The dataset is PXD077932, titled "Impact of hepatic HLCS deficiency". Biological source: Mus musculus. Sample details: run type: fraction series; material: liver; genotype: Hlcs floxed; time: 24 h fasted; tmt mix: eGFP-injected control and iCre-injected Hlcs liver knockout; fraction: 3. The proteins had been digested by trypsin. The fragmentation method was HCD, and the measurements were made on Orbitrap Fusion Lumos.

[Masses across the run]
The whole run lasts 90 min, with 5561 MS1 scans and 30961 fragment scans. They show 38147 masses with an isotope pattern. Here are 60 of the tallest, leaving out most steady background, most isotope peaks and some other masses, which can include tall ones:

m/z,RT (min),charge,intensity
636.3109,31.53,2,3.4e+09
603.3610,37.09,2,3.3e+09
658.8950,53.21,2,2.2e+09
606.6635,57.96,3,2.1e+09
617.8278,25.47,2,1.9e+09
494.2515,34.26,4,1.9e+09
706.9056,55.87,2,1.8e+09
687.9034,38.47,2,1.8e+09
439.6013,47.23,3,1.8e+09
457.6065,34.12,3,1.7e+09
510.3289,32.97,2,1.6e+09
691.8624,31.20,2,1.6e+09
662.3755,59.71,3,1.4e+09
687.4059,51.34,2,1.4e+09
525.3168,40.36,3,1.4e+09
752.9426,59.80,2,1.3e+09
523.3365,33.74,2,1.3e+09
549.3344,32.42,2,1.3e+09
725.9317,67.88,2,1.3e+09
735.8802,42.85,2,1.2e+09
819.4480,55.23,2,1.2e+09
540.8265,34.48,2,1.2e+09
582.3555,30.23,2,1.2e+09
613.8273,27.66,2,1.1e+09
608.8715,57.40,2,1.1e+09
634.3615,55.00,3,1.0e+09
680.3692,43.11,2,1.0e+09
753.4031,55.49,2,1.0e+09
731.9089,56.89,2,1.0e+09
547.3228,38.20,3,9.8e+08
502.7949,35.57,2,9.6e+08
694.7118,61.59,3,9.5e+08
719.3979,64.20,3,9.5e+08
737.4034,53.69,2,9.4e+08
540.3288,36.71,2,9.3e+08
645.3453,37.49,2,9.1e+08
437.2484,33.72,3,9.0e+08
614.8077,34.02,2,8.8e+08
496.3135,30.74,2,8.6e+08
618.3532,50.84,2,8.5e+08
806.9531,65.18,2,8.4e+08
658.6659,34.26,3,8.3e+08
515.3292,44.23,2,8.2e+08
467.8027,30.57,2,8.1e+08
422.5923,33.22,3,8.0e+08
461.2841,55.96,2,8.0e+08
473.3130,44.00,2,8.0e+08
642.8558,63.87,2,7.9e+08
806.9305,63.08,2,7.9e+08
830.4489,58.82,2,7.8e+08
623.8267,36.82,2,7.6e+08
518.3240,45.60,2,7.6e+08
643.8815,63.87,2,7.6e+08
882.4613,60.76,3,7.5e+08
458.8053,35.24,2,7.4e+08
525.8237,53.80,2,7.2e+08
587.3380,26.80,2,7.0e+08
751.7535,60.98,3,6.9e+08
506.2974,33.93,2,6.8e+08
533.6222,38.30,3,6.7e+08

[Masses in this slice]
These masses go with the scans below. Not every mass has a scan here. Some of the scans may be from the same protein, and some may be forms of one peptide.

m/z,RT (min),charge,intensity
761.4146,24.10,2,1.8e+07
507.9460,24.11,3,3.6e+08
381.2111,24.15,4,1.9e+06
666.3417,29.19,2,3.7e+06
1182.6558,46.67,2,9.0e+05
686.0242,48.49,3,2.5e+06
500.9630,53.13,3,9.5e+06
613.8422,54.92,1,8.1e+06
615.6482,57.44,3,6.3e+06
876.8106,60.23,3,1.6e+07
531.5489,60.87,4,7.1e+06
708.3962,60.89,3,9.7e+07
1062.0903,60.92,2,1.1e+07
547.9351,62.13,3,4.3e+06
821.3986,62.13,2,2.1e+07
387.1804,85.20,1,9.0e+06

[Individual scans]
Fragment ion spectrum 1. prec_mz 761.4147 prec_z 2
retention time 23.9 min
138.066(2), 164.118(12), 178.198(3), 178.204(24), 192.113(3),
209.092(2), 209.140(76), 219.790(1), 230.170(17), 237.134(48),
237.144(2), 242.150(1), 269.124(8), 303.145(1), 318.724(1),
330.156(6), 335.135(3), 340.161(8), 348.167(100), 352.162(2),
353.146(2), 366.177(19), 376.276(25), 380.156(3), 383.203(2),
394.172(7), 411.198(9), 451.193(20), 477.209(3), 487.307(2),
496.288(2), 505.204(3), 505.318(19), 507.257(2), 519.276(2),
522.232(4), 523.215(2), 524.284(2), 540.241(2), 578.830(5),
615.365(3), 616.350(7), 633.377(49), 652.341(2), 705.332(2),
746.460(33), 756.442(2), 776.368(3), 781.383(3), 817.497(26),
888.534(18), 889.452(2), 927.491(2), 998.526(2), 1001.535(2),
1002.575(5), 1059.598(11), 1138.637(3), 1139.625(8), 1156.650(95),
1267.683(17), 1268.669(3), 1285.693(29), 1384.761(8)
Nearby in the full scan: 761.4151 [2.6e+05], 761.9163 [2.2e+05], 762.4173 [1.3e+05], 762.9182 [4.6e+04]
Marked peaks: 376.276 y1; 505.318 y2; 633.377 y3; 746.460 y4; 817.497 y5; 888.534 y6; 1002.575 y7; 1059.598 y8; 1156.650 y9; 578.830 y9(2+); 1285.693 y10; 1384.761 y11; 237.134 b2; 366.177 b3; 705.332 b7; 776.368 b8; 889.452 b9; 487.307 y2-H2O; 615.365 y3-H2O; 616.350 y3-NH3; 1138.637 y9-H2O; 1139.625 y9-NH3; 1267.683 y10-H2O; 1268.669 y10-NH3; 348.167 b3-H2O; 209.140 a2; 242.150 int IQ; 269.124 int PGN; 340.161 int PGNA; 411.198 int PGNAA; 524.284 int PGNAAI; 230.170 intact tag
Possible peptides:
1. HVEPGNAAIQEK(tmt) [99%]

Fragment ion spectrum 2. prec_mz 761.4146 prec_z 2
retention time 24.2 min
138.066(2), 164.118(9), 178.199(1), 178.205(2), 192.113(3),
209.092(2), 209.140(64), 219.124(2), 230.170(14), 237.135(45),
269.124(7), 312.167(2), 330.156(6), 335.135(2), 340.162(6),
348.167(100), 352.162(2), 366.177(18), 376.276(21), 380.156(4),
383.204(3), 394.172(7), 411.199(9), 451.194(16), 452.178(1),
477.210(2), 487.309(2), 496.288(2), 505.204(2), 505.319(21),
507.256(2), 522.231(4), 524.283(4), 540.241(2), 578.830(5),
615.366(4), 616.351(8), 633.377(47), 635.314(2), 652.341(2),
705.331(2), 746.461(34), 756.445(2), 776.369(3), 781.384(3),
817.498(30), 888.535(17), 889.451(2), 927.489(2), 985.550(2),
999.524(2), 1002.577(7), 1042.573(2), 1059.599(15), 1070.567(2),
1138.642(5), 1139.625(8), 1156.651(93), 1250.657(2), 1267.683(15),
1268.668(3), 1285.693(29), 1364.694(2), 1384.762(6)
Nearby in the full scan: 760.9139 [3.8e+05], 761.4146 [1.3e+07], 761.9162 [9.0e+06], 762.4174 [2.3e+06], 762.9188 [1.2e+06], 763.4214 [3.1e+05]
The same precursor as scan 1 and at about the same time. Recurring here: scan 1's y5, y6, y7, y8, y9, y9(2+), y10 and y11.
Marked peaks: 376.276 y1; 505.319 y2; 633.377 y3; 746.461 y4; 817.498 y5; 888.535 y6; 1002.577 y7; 1059.599 y8; 1156.651 y9; 578.830 y9(2+); 1285.693 y10; 1384.762 y11; 237.135 b2; 366.177 b3; 705.331 b7; 776.369 b8; 889.451 b9; 487.309 y2-H2O; 615.366 y3-H2O; 616.351 y3-NH3; 985.550 y7-NH3; 1042.573 y8-NH3; 1138.642 y9-H2O; 1139.625 y9-NH3; 1267.683 y10-H2O; 1268.668 y10-NH3; 219.124 b2-H2O; 348.167 b3-H2O; 209.140 a2; 269.124 int PGN; 340.162 int PGNA; 411.199 int PGNAA; 524.283 int PGNAAI; 230.170 intact tag
Possible peptides:
1. HVEPGNAAIQEK(tmt) [99%]

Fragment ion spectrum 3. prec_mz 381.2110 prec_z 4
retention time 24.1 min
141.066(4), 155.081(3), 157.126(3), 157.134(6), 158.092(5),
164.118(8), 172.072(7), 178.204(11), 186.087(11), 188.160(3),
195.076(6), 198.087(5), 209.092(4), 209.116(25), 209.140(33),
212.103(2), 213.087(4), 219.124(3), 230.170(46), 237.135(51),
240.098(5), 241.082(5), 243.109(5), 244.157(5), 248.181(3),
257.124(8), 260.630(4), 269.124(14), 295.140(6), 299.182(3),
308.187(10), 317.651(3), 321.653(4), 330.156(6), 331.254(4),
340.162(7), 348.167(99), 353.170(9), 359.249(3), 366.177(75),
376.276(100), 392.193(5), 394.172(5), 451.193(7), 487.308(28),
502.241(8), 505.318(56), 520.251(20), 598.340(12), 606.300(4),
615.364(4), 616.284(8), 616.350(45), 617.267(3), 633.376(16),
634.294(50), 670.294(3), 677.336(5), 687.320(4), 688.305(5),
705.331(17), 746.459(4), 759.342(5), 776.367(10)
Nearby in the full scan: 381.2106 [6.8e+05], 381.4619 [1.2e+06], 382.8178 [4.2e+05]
Same neutral mass as scan 1, in a different charge state and at about the same time. Shared peaks include that scan's b2, b3, b7, b8, y1, y2, y3 and y4.
Marked peaks: 376.276 y1; 505.318 y2; 633.376 y3; 746.459 y4; 237.135 b2; 366.177 b3; 520.251 b5; 260.630 b5(2+); 634.294 b6; 317.651 b6(2+); 705.331 b7; 353.170 b7(2+); 776.367 b8; 359.249 y1-NH3; 487.308 y2-H2O; 244.157 y2-H2O(2+); 615.364 y3-H2O; 616.350 y3-NH3; 308.187 y3-H2O(2+); 219.124 b2-H2O; 348.167 b3-H2O; 502.241 b5-H2O; 616.284 b6-H2O; 617.267 b6-NH3; 687.320 b7-H2O; 688.305 b7-NH3; 759.342 b8-NH3; 209.140 a2; 606.300 a6; 677.336 a7; 155.081 int PG; 158.092 int NA-CO; 172.072 int GN; 186.087 int NA; 243.109 int GNA; 257.124 int NAA; 269.124 int PGN; 340.162 int PGNA; 230.170 intact tag
Possible peptides:
1. HVEPGNAAIQEK(tmt) [99%]

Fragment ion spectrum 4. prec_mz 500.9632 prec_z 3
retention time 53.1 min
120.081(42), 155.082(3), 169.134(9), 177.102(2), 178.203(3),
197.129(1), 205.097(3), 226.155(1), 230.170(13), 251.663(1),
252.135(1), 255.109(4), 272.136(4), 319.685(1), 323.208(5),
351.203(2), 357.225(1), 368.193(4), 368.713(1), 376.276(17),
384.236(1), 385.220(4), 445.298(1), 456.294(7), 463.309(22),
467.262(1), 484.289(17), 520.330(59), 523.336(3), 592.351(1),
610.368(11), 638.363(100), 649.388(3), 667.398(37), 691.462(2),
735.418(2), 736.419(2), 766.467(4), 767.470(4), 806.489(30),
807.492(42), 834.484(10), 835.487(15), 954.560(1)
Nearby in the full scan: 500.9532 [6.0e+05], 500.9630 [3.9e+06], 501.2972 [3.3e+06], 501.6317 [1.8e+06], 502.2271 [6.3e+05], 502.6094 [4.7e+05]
Marked peaks: 376.276 y1; 463.309 y2; 520.330 y3; 667.398 y4; 766.467 y5; 272.136 b2; 385.220 b3; 484.289 b4; 638.363 b6; 319.685 b6(2+); 735.418 b7; 834.484 b8; 445.298 y2-H2O; 251.663 y3-H2O(2+); 649.388 y4-H2O; 255.109 b2-NH3; 368.193 b3-NH3; 467.262 b4-NH3; 357.225 a3; 456.294 a4; 610.368 a6; 806.489 a8; 155.082 int PG; 169.134 int VP-CO; 177.102 int FG-CO; 197.129 int VP; 205.097 int FG; 252.135 int PGP; 351.203 int VPGP; 120.081 imm F; 230.170 intact tag
Possible peptides:
1. DRLVPGPVFGSK(tmt) [99%]

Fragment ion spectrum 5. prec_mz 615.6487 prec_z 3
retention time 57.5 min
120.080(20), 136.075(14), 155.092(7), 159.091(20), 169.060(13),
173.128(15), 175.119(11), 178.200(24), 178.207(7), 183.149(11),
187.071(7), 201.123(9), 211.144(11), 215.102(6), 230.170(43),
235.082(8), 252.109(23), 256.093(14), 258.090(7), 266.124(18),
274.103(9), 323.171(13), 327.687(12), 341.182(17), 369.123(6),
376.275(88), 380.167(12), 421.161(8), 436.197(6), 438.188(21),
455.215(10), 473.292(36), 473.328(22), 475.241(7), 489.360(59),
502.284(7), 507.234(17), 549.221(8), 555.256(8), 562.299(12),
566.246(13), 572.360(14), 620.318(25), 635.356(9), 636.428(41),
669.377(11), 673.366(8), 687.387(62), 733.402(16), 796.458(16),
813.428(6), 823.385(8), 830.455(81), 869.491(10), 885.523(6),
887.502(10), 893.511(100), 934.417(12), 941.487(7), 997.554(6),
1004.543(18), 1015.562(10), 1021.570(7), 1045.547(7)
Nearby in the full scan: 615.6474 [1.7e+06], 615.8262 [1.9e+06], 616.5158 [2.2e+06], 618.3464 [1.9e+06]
Marked peaks: 376.275 y1; 489.360 y2; 636.428 y3; 796.458 y4; 893.511 y5; 1021.570 y6; 187.071 b2; 274.103 b3; 1004.543 y6-NH3; 169.060 b2-H2O; 256.093 b3-H2O; 555.256 b5-H2O; 934.417 b8-H2O; 380.167 int NHQ; 438.188 int WNH; 566.246 int WNHQ; 120.080 imm F; 159.091 imm W; 230.170 intact tag
Possible peptides:
1. EGSIWNHQPC(cam)FLK(tmt) [99%]

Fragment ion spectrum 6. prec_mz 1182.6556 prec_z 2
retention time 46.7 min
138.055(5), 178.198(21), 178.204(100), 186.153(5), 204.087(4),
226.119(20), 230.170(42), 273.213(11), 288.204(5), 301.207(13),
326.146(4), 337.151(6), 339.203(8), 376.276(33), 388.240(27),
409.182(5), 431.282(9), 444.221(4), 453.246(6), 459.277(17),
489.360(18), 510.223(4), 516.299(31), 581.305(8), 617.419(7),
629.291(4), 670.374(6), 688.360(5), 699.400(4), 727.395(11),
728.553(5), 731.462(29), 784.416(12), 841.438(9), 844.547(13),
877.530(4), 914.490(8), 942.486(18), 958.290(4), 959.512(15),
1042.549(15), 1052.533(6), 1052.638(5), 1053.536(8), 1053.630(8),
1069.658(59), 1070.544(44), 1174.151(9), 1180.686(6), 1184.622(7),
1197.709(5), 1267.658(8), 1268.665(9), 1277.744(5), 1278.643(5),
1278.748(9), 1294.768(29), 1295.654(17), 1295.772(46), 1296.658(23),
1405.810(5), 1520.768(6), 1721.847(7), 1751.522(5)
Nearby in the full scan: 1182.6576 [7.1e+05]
Marked peaks: 376.276 y1; 489.360 y2; 617.419 y3; 731.462 y4; 844.547 y5; 1069.658 y7; 1197.709 y8; 1294.768 y9; 301.207 b1; 388.240 b2; 459.277 b3; 516.299 b4; 670.374 b6; 727.395 b7; 784.416 b8; 841.438 b9; 942.486 b10; 1070.544 b11; 1295.654 b13; 1520.768 b15; 1052.638 y7-NH3; 1180.686 y8-NH3; 1277.744 y9-NH3; 1405.810 y10-NH3; 1052.533 b11-H2O; 273.213 a1; 431.282 a3; 699.400 a7; 914.490 a10; 1042.549 a11; 1267.658 a13; 1174.151 p-NH3(2+); 226.119 int QP; 326.146 int PGGGG; 339.203 int PQL; 453.246 int PQLN; 581.305 int PQLNQ; 230.170 intact tag; 1268.665 a13 iso1; 1296.658 b13 iso1
Possible peptides:
1. (tmt)-ASAGPGGGGTQPQPQLNQLK(tmt) [99%]

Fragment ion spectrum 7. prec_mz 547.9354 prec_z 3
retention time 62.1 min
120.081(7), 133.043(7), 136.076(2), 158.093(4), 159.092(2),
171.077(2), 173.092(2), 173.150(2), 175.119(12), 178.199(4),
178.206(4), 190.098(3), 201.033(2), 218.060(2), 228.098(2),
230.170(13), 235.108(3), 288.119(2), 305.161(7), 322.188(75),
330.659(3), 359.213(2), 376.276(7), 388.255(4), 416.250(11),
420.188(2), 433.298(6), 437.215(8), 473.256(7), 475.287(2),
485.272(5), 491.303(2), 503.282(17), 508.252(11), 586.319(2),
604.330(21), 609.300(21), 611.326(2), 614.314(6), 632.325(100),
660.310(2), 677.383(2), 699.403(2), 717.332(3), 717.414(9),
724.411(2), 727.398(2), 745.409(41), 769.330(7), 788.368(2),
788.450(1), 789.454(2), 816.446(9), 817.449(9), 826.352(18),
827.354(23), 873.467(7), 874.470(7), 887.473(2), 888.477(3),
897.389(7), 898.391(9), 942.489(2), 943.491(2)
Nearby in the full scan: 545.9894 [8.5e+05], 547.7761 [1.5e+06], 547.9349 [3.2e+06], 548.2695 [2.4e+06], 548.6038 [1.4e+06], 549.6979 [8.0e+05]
Marked peaks: 175.119 y1; 322.188 y2; 437.215 y3; 508.252 y4; 609.300 y5; 769.330 y6; 826.352 y7; 897.389 y8; 416.250 b1; 503.282 b2; 632.325 b3; 745.409 b4; 816.446 b5; 873.467 b6; 158.093 y1-NH3; 305.161 y2-NH3; 420.188 y3-NH3; 485.272 b2-H2O; 614.314 b3-H2O; 727.398 b4-H2O; 388.255 a1; 475.287 a2; 604.330 a3; 717.414 a4; 788.450 a5; 173.092 int TA; 218.060 int GC(cam); 288.119 int TAD; 120.081 imm F; 133.043 imm C(cam); 159.092 imm W; 230.170 intact tag; 817.449 b5 iso1; 874.470 b6 iso1
Possible peptides:
1. (tmt)-WSELAGC(cam)TADFR [99%]

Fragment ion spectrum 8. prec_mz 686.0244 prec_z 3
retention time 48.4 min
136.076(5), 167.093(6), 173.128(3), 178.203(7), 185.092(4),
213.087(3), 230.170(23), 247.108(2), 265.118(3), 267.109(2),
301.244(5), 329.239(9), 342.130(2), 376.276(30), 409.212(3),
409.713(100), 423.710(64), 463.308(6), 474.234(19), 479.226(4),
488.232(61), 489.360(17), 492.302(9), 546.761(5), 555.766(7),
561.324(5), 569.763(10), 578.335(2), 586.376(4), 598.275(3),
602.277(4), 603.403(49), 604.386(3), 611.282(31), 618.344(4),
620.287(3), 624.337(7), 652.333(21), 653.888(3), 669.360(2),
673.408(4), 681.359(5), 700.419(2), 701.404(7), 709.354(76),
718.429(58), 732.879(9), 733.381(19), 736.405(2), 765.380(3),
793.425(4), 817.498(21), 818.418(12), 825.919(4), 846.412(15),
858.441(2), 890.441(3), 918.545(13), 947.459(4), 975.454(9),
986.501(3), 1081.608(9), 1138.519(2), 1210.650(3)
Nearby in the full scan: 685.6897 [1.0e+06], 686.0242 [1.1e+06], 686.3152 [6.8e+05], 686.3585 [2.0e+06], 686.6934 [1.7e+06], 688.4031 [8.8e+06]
Marked peaks: 376.276 y1; 489.360 y2; 603.403 y3; 718.429 y4; 817.498 y5; 918.545 y6; 1081.608 y7; 1210.650 y8; 329.239 b1; 492.302 b2; 652.333 b3; 709.354 b4; 846.412 b5; 423.710 b5(2+); 975.454 b6; 488.232 b6(2+); 1138.519 b7; 569.763 b7(2+); 620.287 b8(2+); 586.376 y3-NH3; 700.419 y4-H2O; 701.404 y4-NH3; 479.226 b6-H2O(2+); 611.282 b8-H2O(2+); 301.244 a1; 624.337 a3; 681.359 a4; 818.418 a5; 947.459 a6; 247.108 int YT-H2O; 265.118 int YT; 267.109 int HE; 136.076 imm Y; 230.170 intact tag
Possible peptides:
1. (tmt)-VYC(cam)GHEYTVN(deam)NLK(tmt) [90%]
2. (tmt)-VYC(cam)GHEYTVNN(deam)LK(tmt) [10%]
The peaks do not settle the modification site.

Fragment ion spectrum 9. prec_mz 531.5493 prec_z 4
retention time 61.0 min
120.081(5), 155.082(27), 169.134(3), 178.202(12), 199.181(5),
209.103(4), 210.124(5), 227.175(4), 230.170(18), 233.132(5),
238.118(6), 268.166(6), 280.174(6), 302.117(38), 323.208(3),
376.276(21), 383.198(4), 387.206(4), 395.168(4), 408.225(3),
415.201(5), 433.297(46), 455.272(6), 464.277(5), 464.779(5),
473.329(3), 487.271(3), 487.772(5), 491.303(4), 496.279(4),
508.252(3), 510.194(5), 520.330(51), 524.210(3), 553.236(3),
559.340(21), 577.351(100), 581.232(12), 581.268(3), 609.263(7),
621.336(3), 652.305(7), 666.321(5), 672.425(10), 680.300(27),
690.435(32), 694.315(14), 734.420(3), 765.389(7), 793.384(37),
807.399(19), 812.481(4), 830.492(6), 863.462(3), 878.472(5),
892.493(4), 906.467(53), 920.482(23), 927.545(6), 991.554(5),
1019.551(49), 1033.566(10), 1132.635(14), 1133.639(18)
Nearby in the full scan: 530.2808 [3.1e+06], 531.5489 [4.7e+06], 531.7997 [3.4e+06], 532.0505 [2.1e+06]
Marked peaks: 376.276 y1; 433.297 y2; 520.330 y3; 577.351 y4; 690.435 y5; 991.554 y8; 496.279 y8(2+); 609.263 b6; 680.300 b7; 793.384 b8; 906.467 b9; 1019.551 b10; 1132.635 b11; 559.340 y4-H2O; 280.174 y4-H2O(2+); 672.425 y5-H2O; 830.492 y7-CH4SO; 927.545 y8-CH4SO; 464.277 y8-CH4SO(2+); 487.271 y8-H2O(2+); 581.268 a6; 652.305 a7; 765.389 a8; 878.472 a9; 155.082 int PG; 199.181 int IL-CO; 209.103 int HA; 227.175 int IL; 268.166 int LPG; 302.117 int PGM(ox); 395.168 int GEHA; 415.201 int LPGM(ox); 230.170 intact tag; 464.779 y8-CH4SO(2+) iso1; 1133.639 b11 iso1
Possible peptides:
1. VGEGEHAILLLPGM(ox)LGSGK(tmt) [55%]
2. VGEGEHAILLLP(ox)GMLGSGK(tmt) [40%]
The peaks do not settle the modification site.

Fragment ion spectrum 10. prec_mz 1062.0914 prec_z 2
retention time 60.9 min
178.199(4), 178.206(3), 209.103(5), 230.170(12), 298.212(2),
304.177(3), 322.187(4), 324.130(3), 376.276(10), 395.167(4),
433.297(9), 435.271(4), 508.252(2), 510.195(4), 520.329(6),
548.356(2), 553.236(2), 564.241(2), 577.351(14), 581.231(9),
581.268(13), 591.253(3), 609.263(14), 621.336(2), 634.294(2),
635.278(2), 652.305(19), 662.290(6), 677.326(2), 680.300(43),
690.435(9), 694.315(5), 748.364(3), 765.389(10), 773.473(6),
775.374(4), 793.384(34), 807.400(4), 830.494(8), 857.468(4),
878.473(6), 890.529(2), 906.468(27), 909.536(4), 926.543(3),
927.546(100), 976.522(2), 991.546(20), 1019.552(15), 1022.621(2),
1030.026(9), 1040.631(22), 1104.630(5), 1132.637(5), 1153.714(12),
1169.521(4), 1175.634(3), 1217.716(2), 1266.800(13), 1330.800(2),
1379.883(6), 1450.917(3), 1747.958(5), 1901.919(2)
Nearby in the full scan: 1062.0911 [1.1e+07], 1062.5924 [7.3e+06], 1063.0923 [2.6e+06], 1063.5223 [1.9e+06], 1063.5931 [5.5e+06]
Marked peaks: 376.276 y1; 433.297 y2; 520.329 y3; 577.351 y4; 690.435 y5; 991.546 y8; 1104.630 y9; 1217.716 y10; 1330.800 y11; 609.263 b6; 680.300 b7; 793.384 b8; 906.468 b9; 1019.552 b10; 1132.637 b11; 773.473 y6-CH4SO; 830.494 y7-CH4SO; 927.546 y8-CH4SO; 1040.631 y9-CH4SO; 1153.714 y10-CH4SO; 1266.800 y11-CH4SO; 1379.883 y12-CH4SO; 1450.917 y13-CH4SO; 591.253 b6-H2O; 662.290 b7-H2O; 775.374 b8-H2O; 581.268 a6; 652.305 a7; 765.389 a8; 878.473 a9; 209.103 int HA; 298.212 int AIL; 322.187 int HAI; 324.130 int GEH; 395.167 int GEHA; 435.271 int HAIL; 230.170 intact tag
Possible peptides:
1. VGEGEHAILLLPGM(ox)LGSGK(tmt) [75%]
2. VGEGEHAILLLP(ox)GMLGSGK(tmt) [25%]
The peaks do not settle the modification site.

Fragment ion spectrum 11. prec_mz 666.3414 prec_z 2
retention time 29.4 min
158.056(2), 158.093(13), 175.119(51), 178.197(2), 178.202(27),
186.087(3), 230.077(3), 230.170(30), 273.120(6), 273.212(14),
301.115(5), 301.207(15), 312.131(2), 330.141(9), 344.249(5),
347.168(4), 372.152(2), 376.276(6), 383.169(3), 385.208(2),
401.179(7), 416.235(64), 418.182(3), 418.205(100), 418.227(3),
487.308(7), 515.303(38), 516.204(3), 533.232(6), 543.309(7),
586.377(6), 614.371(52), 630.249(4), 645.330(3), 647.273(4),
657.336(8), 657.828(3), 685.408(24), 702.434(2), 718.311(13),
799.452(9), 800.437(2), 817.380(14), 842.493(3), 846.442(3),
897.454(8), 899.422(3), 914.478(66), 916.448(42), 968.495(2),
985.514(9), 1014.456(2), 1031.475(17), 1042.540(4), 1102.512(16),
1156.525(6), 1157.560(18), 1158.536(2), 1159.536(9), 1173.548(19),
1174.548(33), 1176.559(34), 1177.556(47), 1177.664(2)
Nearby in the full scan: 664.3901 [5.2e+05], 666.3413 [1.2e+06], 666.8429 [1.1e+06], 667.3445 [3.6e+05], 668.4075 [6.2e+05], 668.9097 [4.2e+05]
Marked peaks: 175.119 y1; 347.168 y3; 418.205 y4; 533.232 y5; 647.273 y6; 718.311 y7; 817.380 y8; 916.448 y9; 1031.475 y10; 301.207 b1; 416.235 b2; 515.303 b3; 614.371 b4; 685.408 b5; 799.452 b6; 914.478 b7; 985.514 b8; 1042.540 b9; 1157.560 b10; 158.093 y1-NH3; 273.120 y2-NH3; 330.141 y3-NH3; 401.179 y4-NH3; 516.204 y5-NH3; 630.249 y6-NH3; 899.422 y9-NH3; 1014.456 y10-NH3; 897.454 b7-NH3; 968.495 b8-NH3; 273.212 a1; 487.308 a3; 586.377 a4; 657.336 p-H2O(2+); 657.828 p-NH3(2+); 186.087 int AN; 230.077 int ND; 301.115 int AND; 372.152 int ANDA; 385.208 int DVVA; 230.170 intact tag
Possible peptides:
1. (tmt)-ADVVANDAGDR [99%]

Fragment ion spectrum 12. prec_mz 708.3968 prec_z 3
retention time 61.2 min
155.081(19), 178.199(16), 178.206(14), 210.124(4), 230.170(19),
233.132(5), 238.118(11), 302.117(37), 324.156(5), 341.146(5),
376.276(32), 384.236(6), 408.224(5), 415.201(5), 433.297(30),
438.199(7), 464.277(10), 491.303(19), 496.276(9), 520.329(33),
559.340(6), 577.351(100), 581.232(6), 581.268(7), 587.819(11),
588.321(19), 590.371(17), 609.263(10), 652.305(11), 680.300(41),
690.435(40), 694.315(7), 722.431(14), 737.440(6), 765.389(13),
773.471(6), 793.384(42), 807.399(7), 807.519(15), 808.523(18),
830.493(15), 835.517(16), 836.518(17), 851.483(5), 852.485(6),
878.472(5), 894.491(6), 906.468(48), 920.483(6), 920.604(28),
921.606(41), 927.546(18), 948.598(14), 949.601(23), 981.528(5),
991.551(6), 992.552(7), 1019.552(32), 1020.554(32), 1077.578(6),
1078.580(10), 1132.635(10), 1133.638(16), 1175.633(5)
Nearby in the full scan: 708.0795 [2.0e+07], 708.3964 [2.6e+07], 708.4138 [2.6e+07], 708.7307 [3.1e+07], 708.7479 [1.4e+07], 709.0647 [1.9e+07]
Marked peaks: 376.276 y1; 433.297 y2; 520.329 y3; 577.351 y4; 690.435 y5; 894.491 y7; 991.551 y8; 496.276 y8(2+); 609.263 b6; 680.300 b7; 793.384 b8; 906.468 b9; 1019.552 b10; 1132.635 b11; 559.340 y4-H2O; 773.471 y6-CH4SO; 830.493 y7-CH4SO; 927.546 y8-CH4SO; 464.277 y8-CH4SO(2+); 581.268 a6; 652.305 a7; 765.389 a8; 878.472 a9; 155.081 int PG; 302.117 int PGM(ox); 415.201 int LPGM(ox); 230.170 intact tag; 992.552 y8 iso1; 1020.554 b10 iso1
Possible peptides:
1. VGEGEHAILLLPGM(ox)LGSGK(tmt) [95%]

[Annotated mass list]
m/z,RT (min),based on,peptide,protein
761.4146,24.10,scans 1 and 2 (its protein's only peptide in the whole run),HVEPGNAAIQEK(tmt),Hagh (rests on one peptide)
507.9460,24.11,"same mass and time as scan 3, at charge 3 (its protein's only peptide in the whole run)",HVEPGNAAIQEK(tmt),Hagh (rests on one peptide)
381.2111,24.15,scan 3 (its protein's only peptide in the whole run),HVEPGNAAIQEK(tmt),Hagh (rests on one peptide)
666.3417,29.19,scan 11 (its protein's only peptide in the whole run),(tmt)-ADVVANDAGDR,Hspa14 (rests on one peptide)
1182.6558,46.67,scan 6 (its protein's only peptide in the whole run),(tmt)-ASAGPGGGGTQPQPQLNQLK(tmt),Ddx6 (rests on one peptide)
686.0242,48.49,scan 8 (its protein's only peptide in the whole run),(tmt)-VYC(cam)GHEYTVN(deam)NLK(tmt) (site uncertain),Hagh (rests on one peptide)
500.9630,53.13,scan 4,DRLVPGPVFGSK(tmt),Lman2
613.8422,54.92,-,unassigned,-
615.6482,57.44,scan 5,EGSIWNHQPC(cam)FLK(tmt),Lman2
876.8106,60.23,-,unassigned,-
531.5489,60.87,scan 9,VGEGEHAILLLPGM(ox)LGSGK(tmt) (site uncertain),Bphl
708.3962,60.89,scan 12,VGEGEHAILLLPGM(ox)LGSGK(tmt),Bphl
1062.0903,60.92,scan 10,VGEGEHAILLLPGM(ox)LGSGK(tmt) (site uncertain),Bphl
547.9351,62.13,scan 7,(tmt)-WSELAGC(cam)TADFR,Lman2
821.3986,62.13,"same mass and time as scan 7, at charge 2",(tmt)-WSELAGC(cam)TADFR,Lman2
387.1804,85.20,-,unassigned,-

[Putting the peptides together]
- Scans 1, 2, 3 and 8: 2 peptides of Hydroxyacylglutathione hydrolase, mitochondrial (Hagh, Q99KB8). These scans cover residues 218-230 and 234-245 of its 309 residues.
- Scans 4, 5 and 7: 3 peptides of Vesicular integral-membrane protein VIP36 (Lman2, Q9DBH5). These scans cover residues 100-112, 142-153 and 198-209 of its 358 residues.